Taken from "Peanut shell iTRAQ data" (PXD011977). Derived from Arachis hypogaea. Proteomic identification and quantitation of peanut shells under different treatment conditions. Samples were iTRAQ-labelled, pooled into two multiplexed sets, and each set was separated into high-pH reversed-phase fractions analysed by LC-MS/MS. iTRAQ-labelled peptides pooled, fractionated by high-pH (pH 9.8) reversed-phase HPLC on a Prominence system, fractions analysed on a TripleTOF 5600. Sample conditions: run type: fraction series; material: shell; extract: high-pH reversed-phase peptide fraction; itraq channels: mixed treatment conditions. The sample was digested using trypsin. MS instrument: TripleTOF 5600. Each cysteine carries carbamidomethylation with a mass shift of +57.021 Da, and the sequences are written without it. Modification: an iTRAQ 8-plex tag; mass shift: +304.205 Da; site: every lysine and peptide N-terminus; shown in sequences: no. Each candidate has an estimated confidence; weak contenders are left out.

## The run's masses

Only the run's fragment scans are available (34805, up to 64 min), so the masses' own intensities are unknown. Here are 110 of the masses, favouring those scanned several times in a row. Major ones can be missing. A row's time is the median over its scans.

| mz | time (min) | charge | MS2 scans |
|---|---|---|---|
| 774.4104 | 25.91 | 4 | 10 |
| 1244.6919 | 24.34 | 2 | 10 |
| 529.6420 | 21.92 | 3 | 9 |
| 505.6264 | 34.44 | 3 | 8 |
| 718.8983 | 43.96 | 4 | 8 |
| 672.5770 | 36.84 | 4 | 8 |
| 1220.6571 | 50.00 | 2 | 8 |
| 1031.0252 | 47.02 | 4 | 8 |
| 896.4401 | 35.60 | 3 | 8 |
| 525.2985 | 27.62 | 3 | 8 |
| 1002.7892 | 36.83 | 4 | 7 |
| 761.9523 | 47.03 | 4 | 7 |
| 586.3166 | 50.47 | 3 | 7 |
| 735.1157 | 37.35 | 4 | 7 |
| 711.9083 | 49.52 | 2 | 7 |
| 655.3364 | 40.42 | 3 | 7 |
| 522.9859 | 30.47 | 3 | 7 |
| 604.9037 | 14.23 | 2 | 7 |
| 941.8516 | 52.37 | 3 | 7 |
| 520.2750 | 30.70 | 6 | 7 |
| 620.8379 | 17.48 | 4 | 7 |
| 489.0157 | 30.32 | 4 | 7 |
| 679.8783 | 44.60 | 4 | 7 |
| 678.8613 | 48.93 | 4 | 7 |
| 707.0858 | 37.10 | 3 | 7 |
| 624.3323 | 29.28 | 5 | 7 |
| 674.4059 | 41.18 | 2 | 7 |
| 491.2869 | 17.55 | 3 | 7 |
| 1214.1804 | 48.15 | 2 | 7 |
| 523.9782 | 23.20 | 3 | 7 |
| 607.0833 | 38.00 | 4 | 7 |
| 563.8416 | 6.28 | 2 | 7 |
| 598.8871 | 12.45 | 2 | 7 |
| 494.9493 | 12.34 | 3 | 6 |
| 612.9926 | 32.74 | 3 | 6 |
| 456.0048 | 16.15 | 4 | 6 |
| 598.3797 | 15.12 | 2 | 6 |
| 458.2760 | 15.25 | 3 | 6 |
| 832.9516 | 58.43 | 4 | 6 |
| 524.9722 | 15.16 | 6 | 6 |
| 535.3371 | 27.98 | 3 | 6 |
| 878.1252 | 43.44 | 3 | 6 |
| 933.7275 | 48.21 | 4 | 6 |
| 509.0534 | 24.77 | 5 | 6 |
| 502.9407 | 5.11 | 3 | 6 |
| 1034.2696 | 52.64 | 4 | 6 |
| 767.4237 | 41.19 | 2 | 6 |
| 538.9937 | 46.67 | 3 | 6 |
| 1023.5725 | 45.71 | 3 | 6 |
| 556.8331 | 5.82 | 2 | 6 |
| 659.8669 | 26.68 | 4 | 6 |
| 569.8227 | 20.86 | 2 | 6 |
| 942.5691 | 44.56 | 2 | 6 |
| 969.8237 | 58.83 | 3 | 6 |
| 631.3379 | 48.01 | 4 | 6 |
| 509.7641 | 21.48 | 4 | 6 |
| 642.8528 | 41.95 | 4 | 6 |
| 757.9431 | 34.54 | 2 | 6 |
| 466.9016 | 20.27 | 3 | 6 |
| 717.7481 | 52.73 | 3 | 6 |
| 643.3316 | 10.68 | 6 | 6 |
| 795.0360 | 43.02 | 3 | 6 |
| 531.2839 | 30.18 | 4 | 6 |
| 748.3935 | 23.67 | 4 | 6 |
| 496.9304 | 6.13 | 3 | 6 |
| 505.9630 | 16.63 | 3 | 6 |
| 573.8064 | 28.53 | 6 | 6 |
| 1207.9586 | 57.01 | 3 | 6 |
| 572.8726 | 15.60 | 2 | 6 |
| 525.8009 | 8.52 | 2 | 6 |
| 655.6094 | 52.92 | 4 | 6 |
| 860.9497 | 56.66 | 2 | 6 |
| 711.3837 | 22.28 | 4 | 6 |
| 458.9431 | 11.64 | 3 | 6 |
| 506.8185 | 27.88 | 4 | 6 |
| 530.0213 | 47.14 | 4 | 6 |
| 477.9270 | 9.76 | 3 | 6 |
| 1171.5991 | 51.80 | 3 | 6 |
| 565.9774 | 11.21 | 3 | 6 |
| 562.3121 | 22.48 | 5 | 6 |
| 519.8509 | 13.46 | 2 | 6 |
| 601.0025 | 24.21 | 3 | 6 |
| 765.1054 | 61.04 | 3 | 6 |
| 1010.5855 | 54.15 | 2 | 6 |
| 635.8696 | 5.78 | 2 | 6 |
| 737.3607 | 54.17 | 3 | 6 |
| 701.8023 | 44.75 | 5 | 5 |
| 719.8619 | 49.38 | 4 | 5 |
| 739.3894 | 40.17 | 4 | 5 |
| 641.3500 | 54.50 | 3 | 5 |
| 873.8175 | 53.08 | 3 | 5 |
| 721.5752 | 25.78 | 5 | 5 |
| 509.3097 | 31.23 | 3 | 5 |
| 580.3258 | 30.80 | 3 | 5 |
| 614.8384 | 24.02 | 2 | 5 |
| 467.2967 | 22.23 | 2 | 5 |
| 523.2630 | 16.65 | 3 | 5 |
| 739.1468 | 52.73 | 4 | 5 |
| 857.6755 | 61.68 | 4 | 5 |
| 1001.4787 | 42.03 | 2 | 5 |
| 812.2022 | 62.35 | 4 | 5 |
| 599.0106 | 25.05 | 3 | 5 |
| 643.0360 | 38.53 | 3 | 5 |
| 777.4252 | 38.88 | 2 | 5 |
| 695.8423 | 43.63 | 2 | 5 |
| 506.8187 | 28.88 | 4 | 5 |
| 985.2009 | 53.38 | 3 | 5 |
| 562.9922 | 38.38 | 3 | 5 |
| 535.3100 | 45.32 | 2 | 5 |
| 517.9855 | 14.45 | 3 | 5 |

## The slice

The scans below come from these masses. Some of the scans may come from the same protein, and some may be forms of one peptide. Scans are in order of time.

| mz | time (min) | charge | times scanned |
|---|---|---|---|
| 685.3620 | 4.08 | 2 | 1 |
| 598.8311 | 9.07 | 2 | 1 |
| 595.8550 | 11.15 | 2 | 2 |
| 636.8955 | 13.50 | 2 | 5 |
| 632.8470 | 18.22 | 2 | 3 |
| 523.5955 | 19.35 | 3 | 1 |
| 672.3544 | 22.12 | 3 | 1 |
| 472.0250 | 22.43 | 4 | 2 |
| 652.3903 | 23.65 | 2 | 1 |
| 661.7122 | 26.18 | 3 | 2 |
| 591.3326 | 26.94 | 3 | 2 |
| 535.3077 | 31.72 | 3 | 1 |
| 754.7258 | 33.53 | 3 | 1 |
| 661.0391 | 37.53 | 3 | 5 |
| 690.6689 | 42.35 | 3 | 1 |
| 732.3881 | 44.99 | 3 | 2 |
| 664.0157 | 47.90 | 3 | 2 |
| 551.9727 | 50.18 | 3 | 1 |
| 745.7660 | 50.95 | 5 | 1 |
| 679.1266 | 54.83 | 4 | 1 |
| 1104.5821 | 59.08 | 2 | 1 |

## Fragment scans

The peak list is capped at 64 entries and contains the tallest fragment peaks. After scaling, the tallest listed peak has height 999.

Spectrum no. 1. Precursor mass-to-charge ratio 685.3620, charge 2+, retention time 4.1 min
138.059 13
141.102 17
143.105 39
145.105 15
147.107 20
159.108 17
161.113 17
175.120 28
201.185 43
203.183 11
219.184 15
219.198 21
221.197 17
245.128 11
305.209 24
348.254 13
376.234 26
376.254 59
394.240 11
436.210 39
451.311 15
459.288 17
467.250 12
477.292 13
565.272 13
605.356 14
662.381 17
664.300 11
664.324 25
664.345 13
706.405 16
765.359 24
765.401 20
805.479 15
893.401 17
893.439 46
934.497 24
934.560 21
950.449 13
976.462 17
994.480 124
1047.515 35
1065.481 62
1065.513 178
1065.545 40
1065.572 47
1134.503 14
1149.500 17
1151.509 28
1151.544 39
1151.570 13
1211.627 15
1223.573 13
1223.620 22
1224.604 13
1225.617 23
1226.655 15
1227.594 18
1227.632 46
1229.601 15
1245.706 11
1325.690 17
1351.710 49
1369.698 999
Identified fragments:
175.120 y1 +R
436.210 y4 +SSS
664.324 y6 +VE
765.359 y7 +T
893.439 y8 +Q
994.480 y9 +T
376.254 b1 +A
477.292 b2 +T
605.356 b3 +Q
706.405 b4 +T
805.479 b5 +V
934.497 b6 +E
245.128 y2-NH3
976.462 y9-H2O
459.288 b2-H2O
348.254 a1
Leading candidate: ATQTVESSSR - firm, 99%

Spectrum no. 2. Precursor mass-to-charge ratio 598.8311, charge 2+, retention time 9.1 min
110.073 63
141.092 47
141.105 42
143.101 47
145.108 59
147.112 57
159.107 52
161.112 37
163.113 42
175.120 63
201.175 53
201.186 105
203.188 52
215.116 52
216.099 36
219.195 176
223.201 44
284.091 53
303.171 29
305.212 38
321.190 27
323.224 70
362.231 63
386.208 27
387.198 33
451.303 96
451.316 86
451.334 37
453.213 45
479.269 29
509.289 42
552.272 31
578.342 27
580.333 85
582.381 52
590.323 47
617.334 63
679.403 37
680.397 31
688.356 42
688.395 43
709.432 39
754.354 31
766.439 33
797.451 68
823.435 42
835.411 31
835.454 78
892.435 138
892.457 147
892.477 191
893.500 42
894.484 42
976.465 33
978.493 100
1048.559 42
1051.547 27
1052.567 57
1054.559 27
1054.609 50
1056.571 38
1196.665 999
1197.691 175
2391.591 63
Identified fragments:
175.120 y1 +R
303.171 y3 +AG
617.334 y7
835.454 y9 +FA
362.231 b1 +G
580.333 b3 +FA
679.403 b4 +V
766.439 b5 +S
894.484 b7 +GA
215.116 y2-NH3
590.323 prec-NH3²⁺
1196.665 prec
305.212 cleaved tag
Leading candidate: GFAVSGAAGR - fair, 80%

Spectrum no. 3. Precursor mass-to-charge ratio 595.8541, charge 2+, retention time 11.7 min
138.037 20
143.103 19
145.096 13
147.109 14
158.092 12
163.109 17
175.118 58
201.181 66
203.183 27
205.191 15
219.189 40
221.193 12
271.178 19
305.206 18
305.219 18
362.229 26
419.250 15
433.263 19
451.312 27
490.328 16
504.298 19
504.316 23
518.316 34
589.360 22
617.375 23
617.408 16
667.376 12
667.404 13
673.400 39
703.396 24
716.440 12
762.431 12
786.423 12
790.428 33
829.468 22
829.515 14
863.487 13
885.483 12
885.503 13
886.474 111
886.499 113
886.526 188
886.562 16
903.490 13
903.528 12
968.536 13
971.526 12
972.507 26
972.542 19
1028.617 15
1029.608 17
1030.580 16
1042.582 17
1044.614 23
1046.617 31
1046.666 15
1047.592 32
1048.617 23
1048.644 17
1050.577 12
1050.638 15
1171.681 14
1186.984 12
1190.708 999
Identified fragments:
175.118 y1 +R
673.400 y7
829.468 y9 +GV
362.229 b1 +G
419.250 b2 +G
518.316 b3 +V
589.360 b4 +A
703.396 b6 +GG
790.428 b7 +S
903.528 b8 +I
158.092 y1-NH3
271.178 y2-NH3
885.503 b8-H2O
490.328 a3
762.431 a7
1190.708 prec
Leading candidate: GGVAGGSILR - good, 90%

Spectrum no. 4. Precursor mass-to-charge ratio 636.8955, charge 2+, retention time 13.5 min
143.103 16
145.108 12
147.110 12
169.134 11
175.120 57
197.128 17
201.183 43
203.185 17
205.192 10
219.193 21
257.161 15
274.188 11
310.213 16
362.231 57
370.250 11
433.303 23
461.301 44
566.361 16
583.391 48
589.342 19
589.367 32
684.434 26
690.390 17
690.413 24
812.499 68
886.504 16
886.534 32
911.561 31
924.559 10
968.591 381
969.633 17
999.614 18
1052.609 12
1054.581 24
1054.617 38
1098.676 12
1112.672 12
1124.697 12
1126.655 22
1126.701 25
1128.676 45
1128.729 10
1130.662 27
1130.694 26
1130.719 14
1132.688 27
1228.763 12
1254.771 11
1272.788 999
Identified fragments:
175.120 y1 +R
274.188 y2 +V
812.499 y7
911.561 y8 +V
362.231 b1 +G
461.301 b2 +V
999.614 b7
1098.676 b8 +V
257.161 y2-NH3
433.303 a2
1272.788 prec
Leading candidate: GVSPVRVVR - speculative, 35%

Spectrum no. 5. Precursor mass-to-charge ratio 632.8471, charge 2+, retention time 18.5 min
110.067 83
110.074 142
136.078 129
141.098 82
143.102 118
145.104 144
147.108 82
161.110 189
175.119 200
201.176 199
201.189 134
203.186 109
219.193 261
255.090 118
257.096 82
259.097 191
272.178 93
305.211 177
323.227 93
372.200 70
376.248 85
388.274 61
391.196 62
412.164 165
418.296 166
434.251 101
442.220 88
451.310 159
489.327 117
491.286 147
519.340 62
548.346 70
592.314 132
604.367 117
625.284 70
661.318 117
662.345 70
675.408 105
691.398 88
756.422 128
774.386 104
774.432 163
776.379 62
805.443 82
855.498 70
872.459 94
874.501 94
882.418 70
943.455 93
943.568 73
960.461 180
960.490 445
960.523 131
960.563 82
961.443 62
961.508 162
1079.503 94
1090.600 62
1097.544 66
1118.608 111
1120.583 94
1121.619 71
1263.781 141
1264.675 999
Identified fragments: nothing assigned
Leading candidate: no confident match

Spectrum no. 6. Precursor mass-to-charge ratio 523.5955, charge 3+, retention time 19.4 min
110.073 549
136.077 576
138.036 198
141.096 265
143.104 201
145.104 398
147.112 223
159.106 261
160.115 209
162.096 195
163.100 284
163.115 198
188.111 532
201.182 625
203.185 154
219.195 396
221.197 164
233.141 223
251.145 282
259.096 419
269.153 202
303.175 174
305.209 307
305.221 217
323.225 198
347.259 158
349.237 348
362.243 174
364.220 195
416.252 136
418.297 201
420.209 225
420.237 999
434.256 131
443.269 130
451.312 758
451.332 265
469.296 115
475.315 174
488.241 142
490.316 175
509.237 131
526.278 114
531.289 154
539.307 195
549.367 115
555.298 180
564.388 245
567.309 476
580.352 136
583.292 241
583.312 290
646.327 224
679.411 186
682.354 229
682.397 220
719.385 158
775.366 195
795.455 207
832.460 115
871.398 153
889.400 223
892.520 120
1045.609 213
Identified fragments:
303.175 y2 +QR
531.289 y4 +DI
646.327 y5 +D
775.366 y6 +E
889.400 y7 +N
420.237 b1 +D
567.309 b2 +F
871.398 y7-H2O
539.307 a2
Leading candidate: DFINEDDIQR - good, 90%

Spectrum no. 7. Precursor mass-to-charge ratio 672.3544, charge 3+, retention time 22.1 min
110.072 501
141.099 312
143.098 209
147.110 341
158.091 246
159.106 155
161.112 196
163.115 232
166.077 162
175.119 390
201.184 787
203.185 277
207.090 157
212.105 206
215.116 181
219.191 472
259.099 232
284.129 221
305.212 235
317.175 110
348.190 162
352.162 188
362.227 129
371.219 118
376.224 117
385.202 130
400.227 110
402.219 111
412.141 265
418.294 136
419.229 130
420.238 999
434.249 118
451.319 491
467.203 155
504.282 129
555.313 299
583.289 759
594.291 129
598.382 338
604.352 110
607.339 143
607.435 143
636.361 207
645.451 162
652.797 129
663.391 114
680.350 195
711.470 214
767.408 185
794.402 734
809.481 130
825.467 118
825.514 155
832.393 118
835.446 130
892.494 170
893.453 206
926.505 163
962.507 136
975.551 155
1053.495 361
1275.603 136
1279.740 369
Identified fragments:
451.319 y1 +K
598.382 y2 +F
711.470 y3 +L
825.514 y4 +N
420.238 b1 +D
680.350 b3 +YP
794.402 b4 +N
893.453 b5 +V
1053.495 b6 +C
652.797 b8²⁺ +HN
555.313 a2
412.141 internal CHN
110.072 H immonium
305.212 cleaved tag
Leading candidate: DYPNVCHNLFK - firm, 99%

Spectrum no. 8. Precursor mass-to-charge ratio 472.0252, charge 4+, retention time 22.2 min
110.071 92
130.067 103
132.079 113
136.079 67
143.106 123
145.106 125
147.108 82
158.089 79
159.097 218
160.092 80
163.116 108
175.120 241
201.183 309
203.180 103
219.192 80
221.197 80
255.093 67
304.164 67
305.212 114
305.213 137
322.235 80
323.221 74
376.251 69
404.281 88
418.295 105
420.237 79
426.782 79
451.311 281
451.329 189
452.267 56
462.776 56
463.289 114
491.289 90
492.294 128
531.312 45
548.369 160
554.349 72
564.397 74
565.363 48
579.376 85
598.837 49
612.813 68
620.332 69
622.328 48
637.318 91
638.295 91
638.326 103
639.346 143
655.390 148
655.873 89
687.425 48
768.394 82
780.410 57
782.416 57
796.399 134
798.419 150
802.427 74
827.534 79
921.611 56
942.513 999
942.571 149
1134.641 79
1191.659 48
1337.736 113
Identified fragments: nothing assigned
Leading candidate: not identified

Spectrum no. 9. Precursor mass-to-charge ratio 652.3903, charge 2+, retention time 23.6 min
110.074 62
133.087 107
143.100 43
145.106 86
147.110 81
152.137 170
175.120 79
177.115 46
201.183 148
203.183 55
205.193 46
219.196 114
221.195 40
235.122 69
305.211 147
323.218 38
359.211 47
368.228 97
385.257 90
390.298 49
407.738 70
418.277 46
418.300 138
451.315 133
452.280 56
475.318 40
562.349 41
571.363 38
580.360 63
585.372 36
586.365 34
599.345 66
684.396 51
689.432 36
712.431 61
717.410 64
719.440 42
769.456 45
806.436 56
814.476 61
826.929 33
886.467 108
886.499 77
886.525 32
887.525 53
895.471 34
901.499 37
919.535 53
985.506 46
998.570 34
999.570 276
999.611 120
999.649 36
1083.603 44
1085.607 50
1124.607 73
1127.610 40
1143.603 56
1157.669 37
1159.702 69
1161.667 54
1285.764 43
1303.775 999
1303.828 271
Identified fragments:
175.120 y1 +R
385.257 y3 +PL
585.372 y5 +SI
886.499 y8 +TAE
418.300 b1 +L
919.535 b6
368.228 y3-NH3
998.570 b7-H2O
390.298 a1
305.211 cleaved tag
Leading candidate: LTAESIPLR - tentative, 40%
Further peaks fit a co-eluting peptide: FFLGTDSAPHEK (3+, m/z 653.02): y2 580.360, b3 712.431, b4 769.456, y4 814.476, b8 1143.603

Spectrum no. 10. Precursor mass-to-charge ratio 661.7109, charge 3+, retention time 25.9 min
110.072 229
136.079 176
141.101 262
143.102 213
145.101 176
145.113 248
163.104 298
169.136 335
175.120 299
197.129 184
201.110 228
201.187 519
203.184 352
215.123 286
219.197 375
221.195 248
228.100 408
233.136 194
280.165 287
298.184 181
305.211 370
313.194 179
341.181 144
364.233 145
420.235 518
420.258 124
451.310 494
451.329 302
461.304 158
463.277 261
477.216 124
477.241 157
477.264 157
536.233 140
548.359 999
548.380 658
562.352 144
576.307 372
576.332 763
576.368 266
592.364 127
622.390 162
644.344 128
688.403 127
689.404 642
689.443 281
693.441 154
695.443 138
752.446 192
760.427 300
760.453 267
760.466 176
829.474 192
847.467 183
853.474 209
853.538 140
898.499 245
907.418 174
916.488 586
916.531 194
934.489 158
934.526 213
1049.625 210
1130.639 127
Identified fragments:
451.310 y1 +K
548.380 y2 +P
695.443 y3 +F
752.446 y4 +G
1049.625 y7 +PVT
420.235 b1 +N[Deamidated]
477.264 b2 +G
576.332 b3 +V
689.404 b4 +I
760.453 b5 +A
847.467 b6 +S
934.526 b7 +S
1130.639 b9 +PV
829.474 b6-H2O
916.488 b7-H2O
305.211 cleaved tag
Leading candidate: N[Deamidated]GVIASSPVTGFPK - firm, 99%

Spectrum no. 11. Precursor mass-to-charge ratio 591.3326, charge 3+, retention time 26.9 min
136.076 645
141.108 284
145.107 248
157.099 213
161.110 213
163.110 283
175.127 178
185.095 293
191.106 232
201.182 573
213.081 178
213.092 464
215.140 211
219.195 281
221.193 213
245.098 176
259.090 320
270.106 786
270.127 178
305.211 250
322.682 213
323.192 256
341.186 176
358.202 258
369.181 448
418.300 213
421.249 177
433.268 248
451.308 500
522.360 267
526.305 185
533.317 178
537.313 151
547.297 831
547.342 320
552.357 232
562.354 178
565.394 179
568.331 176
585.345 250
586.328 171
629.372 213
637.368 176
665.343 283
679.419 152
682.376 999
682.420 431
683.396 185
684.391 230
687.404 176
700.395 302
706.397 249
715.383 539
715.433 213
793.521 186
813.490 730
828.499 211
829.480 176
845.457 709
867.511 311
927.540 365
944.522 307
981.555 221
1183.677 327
Identified fragments:
585.345 y5
682.376 y6 +P
845.457 y7 +Y
944.522 y8 +V
433.268 b1 +Q
828.499 b5
927.540 b6 +V
136.076 Y immonium
305.211 cleaved tag
Leading candidate: QNPALVYPPELAR - good, 90%

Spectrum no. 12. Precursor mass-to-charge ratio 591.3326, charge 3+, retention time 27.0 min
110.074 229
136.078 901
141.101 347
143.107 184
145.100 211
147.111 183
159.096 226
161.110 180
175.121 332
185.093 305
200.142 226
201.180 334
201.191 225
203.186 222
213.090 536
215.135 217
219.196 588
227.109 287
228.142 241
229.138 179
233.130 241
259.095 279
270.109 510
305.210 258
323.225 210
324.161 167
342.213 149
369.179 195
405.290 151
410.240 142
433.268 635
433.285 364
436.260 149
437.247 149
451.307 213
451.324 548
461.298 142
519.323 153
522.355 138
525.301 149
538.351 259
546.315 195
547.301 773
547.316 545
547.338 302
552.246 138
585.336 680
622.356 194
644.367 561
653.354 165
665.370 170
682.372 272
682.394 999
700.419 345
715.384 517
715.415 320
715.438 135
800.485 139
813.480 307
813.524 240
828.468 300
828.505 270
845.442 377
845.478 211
The same precursor as scan 11 and at about the same time. Shared peaks include that scan's b1, y5 and y7.
Identified fragments:
175.121 y1 +R
585.336 y5
682.394 y6 +P
845.442 y7 +Y
433.268 b1 +Q
547.316 b2 +N
644.367 b3 +P
715.415 b4 +A
342.213 y3-NH3
665.370 y6-NH3
519.323 a2
136.078 Y immonium
Leading candidate: QNPALVYPPELAR - firm, 99%

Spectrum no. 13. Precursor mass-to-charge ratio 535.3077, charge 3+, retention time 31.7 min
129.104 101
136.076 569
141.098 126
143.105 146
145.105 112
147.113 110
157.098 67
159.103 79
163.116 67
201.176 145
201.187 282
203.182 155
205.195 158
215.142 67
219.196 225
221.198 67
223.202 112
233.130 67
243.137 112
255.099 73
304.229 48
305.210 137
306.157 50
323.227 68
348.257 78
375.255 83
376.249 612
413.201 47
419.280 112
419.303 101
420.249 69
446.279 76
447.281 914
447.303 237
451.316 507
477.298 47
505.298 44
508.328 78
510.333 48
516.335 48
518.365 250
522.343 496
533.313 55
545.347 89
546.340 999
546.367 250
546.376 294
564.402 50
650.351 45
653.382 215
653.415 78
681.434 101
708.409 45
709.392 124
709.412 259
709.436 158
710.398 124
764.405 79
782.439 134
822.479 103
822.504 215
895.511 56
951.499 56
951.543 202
Identified fragments:
451.316 y1 +K
782.439 y4 +EMA
895.511 y5 +L
376.249 b1 +A
447.281 b2 +A
709.412 b4 +VY
822.504 b5 +L
951.543 b6 +E
348.257 a1
518.365 a3
136.076 Y immonium
305.210 cleaved tag
Leading candidate: AAVYLEMAK - firm, 98%

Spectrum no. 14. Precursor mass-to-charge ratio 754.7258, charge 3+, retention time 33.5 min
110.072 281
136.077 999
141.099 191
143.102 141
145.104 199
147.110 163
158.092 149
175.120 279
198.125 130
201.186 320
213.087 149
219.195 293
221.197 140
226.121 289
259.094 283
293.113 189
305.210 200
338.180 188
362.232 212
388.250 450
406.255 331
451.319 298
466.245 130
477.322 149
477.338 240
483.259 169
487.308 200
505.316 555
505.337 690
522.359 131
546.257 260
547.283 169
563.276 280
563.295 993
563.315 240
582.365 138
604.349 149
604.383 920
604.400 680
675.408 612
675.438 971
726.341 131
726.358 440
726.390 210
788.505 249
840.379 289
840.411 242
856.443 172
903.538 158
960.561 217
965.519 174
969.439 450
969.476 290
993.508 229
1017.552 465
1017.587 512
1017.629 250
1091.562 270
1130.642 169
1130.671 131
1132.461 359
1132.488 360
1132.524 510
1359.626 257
Identified fragments:
175.120 y1 +R
338.180 y2 +Y
466.245 y3 +Q
563.295 y4 +P
726.358 y5 +Y
840.411 y6 +N
969.439 y7 +E
1132.524 y8 +Y
1359.626 y11 +GGL
406.255 b1 +T
505.337 b2 +V
604.400 b3 +V
675.438 b4 +A
788.505 b5 +I
903.538 b6 +D
960.561 b7 +G
1017.587 b8 +G
1130.671 b9 +L
158.092 y1-NH3
546.257 y4-NH3
477.338 a2
293.113 internal YE
136.077 Y immonium
305.210 cleaved tag
Leading candidate: TVVAIDGGLYENYPQYR - firm, 99%

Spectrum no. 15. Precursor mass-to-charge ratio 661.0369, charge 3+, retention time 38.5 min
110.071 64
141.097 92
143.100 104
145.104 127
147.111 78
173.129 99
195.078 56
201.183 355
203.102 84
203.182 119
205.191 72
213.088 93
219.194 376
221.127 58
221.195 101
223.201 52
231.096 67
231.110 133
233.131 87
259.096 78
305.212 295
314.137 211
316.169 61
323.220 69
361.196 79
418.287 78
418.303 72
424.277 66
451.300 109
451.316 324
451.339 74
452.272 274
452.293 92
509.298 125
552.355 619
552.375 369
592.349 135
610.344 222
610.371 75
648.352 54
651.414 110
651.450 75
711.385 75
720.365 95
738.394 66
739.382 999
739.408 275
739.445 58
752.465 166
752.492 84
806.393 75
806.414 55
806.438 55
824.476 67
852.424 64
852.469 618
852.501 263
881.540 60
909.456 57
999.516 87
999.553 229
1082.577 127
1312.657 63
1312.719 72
Identified fragments:
451.316 y1 +K
552.375 y2 +T
752.492 y4 +TV
881.540 y5 +E
509.298 b2 +FG
610.344 b3 +T
739.382 b4 +E
852.469 b5 +I
999.553 b6 +F
592.349 b3-H2O
1082.577 b7-H2O
1312.657 b9-H2O
824.476 a5
305.212 cleaved tag
Leading candidate: FGTEIFTETVTK - firm, 99%

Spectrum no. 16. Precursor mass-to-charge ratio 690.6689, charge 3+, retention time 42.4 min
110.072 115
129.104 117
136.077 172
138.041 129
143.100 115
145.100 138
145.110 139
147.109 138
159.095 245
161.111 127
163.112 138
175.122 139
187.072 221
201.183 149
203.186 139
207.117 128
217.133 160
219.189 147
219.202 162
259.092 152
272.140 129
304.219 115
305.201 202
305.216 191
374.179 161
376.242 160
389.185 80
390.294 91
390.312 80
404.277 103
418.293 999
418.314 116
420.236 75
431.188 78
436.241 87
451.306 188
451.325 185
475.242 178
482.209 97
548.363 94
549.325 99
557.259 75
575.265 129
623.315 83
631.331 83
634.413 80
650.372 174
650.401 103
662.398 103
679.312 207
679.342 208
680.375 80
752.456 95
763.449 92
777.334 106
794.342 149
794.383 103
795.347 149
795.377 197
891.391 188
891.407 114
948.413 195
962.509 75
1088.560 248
Identified fragments:
175.122 y1 +R
475.242 y3 +WN
679.342 y5 +GF
891.407 y7 +PN[Deamidated]
418.293 b1 +L
272.140 y2-NH3
777.334 y6-NH3
634.413 a3
305.216 cleaved tag
Leading candidate: LPFEGSGEGPN[Deamidated]GFWNR isolated at M+1 - speculative, 35%

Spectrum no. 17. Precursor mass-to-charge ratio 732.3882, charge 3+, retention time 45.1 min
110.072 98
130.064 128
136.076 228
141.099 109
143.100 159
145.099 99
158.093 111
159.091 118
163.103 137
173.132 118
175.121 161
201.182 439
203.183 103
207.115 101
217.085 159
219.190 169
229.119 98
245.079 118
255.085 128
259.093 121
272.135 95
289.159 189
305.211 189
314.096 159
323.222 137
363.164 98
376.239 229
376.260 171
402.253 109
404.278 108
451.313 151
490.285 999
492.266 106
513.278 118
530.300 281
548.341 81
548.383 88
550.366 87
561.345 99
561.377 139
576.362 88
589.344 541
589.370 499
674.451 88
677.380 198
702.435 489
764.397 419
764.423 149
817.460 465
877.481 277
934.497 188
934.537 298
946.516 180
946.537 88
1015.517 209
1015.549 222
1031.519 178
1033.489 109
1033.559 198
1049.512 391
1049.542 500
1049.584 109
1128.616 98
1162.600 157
Identified fragments:
175.121 y1 +R
289.159 y2 +N
402.253 y3 +I
530.300 y4 +Q
677.380 y5 +F
764.397 y6 +S
877.481 y7 +L
934.497 y8 +G
1049.542 y9 +N[Deamidated]
1162.600 y10 +L
490.285 b2 +AN
589.370 b3 +V
702.435 b4 +L
817.460 b5 +D
946.516 b6 +E
1033.559 b7 +S
158.093 y1-NH3
272.135 y2-NH3
513.278 y4-NH3
1031.519 y9-H2O
1015.549 b7-H2O
1128.616 b8-H2O
561.377 a3
363.164 internal SFQ
305.211 cleaved tag
Leading candidate: ANVLDESLN[Deamidated]GLSFQINR - good, 95%

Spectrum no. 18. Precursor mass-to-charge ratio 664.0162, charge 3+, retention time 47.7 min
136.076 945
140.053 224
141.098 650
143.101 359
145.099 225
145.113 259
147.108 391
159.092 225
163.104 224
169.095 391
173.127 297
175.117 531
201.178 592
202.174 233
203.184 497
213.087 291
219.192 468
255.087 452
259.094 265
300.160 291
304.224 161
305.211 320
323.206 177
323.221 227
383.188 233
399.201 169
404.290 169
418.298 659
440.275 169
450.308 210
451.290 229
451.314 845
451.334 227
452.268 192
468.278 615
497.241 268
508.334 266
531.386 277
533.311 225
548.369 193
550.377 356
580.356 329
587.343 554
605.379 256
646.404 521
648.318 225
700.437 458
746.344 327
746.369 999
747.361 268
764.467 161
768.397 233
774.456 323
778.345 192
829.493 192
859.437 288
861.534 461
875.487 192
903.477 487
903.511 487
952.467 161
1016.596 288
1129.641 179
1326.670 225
Identified fragments:
175.117 y1 +R
587.343 y5
700.437 y6 +I
829.493 y7 +E
468.278 b1 +Y
746.369 b3 +YD
859.437 b4 +L
440.275 a1
136.076 Y immonium
305.211 cleaved tag
Leading candidate: YYDLSSQEIGELIR - firm, 99%

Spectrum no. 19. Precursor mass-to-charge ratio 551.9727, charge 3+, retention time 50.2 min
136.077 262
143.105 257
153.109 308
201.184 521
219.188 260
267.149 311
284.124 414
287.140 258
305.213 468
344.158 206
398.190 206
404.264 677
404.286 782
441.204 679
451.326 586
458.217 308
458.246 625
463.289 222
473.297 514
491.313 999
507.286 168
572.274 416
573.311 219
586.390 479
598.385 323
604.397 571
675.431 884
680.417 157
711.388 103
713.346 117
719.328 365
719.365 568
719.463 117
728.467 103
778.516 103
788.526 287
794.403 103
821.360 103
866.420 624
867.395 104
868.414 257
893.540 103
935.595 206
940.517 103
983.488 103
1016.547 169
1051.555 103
Identified fragments:
572.274 y5
866.420 y7 +FF
404.286 b1 +V
491.313 b2 +S
604.397 b3 +I
675.431 b4 +A
788.526 b5 +I
935.595 b6 +F
287.140 y2-NH3
344.158 y3-NH3
441.204 y4-NH3
573.311 y10-H2O²⁺
473.297 b2-H2O
586.390 b3-H2O
284.124 internal PGE
305.213 cleaved tag
Leading candidate: VSIAIFFNPGER - good, 95%

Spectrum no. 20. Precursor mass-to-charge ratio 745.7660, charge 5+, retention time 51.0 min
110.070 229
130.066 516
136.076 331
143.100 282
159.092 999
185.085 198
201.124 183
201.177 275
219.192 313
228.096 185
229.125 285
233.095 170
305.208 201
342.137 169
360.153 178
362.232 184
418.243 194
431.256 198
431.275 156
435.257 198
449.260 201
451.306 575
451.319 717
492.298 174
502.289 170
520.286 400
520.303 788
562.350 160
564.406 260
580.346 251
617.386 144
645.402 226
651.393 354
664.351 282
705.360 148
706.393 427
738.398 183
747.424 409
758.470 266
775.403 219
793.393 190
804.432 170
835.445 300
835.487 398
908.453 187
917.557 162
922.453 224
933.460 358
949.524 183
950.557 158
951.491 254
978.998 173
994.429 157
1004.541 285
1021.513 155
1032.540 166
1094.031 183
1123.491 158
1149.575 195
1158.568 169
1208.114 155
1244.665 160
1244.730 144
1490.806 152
Identified fragments:
451.319 y1 +K
651.393 y3 +AE
835.487 y5 +PS
418.243 y5²⁺
949.524 y6 +N
978.998 y15²⁺
1094.031 y17²⁺ +TE
1158.568 y18²⁺ +E
1208.114 y19²⁺ +V
362.232 b1 +G
449.260 b2 +S
520.303 b3 +A
706.393 b4 +W
951.491 b7 +SGT
562.350 y2-H2O
1149.575 y18-H2O²⁺
431.256 b2-H2O
502.289 b3-H2O
775.403 b5-H2O
933.460 b7-H2O
1032.540 b8-H2O
201.124 internal TV
110.070 H immonium
159.092 W immonium
Leading candidate: GSAWSGTVEMVETEGEGHVFHLMNPSAEK - good, 90%

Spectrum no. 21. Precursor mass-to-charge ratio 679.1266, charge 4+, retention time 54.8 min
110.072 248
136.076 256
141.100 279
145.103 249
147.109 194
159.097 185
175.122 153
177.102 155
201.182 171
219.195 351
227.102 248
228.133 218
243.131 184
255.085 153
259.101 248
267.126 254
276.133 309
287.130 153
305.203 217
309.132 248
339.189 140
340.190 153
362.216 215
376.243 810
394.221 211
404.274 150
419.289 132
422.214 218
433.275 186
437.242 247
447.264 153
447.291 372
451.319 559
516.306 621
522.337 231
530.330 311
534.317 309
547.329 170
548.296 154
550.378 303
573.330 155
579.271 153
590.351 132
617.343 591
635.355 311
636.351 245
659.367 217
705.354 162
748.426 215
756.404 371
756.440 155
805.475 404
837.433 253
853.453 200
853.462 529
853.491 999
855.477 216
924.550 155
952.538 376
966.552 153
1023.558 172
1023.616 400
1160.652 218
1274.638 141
Identified fragments:
175.122 y1 +R
530.330 y4 +LLE
659.367 y5 +E
756.440 y6 +P
853.491 y7 +P
966.552 y8 +I
1160.652 y10 +HG
756.404 y20³⁺
376.243 b1 +A
447.291 b2 +A
534.317 b3 +S
635.355 b4 +T
805.475 b6 +IG
952.538 b7 +F
287.130 y2-NH3
516.306 b3-H2O
419.289 a2
924.550 a7
309.132 internal NHG
422.214 internal INHG
437.242 internal IPPE
110.072 H immonium
Leading candidate: AASTIGFFQVINHGIPPELLER - firm, 99%

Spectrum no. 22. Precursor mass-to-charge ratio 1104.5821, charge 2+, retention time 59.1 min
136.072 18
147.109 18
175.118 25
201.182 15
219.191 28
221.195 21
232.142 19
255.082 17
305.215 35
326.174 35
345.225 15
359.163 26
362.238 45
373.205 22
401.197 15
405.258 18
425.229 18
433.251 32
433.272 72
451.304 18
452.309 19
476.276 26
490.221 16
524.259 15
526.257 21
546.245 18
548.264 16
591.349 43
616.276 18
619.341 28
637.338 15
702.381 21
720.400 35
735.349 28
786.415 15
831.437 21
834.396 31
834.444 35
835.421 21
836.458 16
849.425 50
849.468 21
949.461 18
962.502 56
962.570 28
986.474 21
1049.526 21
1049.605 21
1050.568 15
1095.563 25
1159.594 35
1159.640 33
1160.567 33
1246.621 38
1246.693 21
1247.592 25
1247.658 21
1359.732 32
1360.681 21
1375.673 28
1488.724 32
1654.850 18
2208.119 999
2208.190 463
Identified fragments:
175.118 y1 +R
232.142 y2 +G
345.225 y3 +L
834.444 y7
949.461 y8 +D
1159.594 y10 +PL
1246.621 y11 +S
1359.732 y12 +L
362.238 b1 +G
433.272 b2 +A
619.341 b3 +W
720.400 b4 +T
849.425 b5 +E
786.415 y14-H2O²⁺
702.381 b4-H2O
831.437 b5-H2O
591.349 a3
1095.563 prec-H2O²⁺
305.215 cleaved tag
Leading candidate: GAWTELSPLDVMQMLGR - firm, 99%

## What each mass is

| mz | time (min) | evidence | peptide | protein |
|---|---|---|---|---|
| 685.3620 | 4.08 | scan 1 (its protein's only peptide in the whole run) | ATQTVESSSR | Cytochrome b6 (A0A445BHX3) (rests on one peptide) |
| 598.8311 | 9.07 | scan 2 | GFAVSGAAGR (uncertain) | Phosphotransferase (A0A444YG84), if the peptide is right |
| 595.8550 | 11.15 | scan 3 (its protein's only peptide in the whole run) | GGVAGGSILR | protein-synthesizing GTPase (A0A445D960) (rests on one peptide) |
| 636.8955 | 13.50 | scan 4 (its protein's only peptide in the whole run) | GVSPVRVVR (only a guess) | Geranylgeranyl pyrophosphate synthase (A0A444Z9V0), if the peptide is right (rests on one peptide) |
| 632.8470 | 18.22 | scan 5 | unknown | - |
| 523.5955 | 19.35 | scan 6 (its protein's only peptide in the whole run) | DFINEDDIQR | Cytochrome P450 (A0A444YGE0) (rests on one peptide) |
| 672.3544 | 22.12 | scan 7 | DYPNVCHNLFK | Pectinesterase inhibitor domain-containing protein (A0A444ZXQ1) |
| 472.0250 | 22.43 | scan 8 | unknown | - |
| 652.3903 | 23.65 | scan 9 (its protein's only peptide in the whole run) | LTAESIPLR (only a guess) | AB hydrolase-1 domain-containing protein (A0A444YSE6), if the peptide is right (rests on one peptide) |
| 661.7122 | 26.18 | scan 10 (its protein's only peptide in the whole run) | N[Deamidated]GVIASSPVTGFPK | a variant or close relative of Probable 6-phosphogluconolactonase (A0A444XRV6) (rests on one peptide) |
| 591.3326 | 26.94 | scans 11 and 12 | QNPALVYPPELAR | Pectinesterase inhibitor domain-containing protein (A0A444ZXQ1) |
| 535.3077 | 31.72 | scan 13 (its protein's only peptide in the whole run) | AAVYLEMAK | a variant or close relative of STI1 domain-containing protein (A0A445ER99) (rests on one peptide) |
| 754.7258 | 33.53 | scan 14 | TVVAIDGGLYENYPQYR | Phosphotransferase (A0A444YG84) |
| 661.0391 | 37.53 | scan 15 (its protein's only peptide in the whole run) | FGTEIFTETVTK | Thioredoxin reductase (A0A444WV29) (rests on one peptide) |
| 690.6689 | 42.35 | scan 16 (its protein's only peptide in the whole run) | LPFEGSGEGPN[Deamidated]GFWNR isolated at M+1 (only a guess) | Thioredoxin reductase (A0A444WV29), if the peptide is right (rests on one peptide) |
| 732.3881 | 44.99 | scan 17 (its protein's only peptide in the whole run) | ANVLDESLN[Deamidated]GLSFQINR | Cyclic phosphodiesterase (A0A444ZRF3) (rests on one peptide) |
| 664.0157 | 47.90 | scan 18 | YYDLSSQEIGELIR | RNA helicase (A0A445E8L3) |
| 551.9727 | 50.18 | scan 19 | VSIAIFFNPGER | Fe2OG dioxygenase domain-containing protein (A0A445ANF3) |
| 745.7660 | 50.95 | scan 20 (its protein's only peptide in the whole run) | GSAWSGTVEMVETEGEGHVFHLMNPSAEK | Alpha/beta hydrolase fold-3 domain-containing protein (A0A445B746) (rests on one peptide) |
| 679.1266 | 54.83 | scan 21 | AASTIGFFQVINHGIPPELLER | Fe2OG dioxygenase domain-containing protein (A0A445ANF3) |
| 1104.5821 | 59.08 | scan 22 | GAWTELSPLDVMQMLGR | RNA helicase (A0A445E8L3) |

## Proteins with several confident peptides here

- Scans 7, 11 and 12: 2 peptides of Pectinesterase inhibitor domain-containing protein (Ahy_B03g063663, A0A444ZXQ1). These scans cover residues 138-161 of its 183 residues.
- Scans 18 and 22: 2 peptides of RNA helicase (Ahy_A02g005841, A0A445E8L3). These scans cover residues 873-889 and 1260-1273 of its 2252 residues.
- Scans 19 and 21: 2 peptides of Fe2OG dioxygenase domain-containing protein (Ahy_B01g051964, A0A445ANF3). These scans cover residues 118-139 and 337-348 of its 584 residues.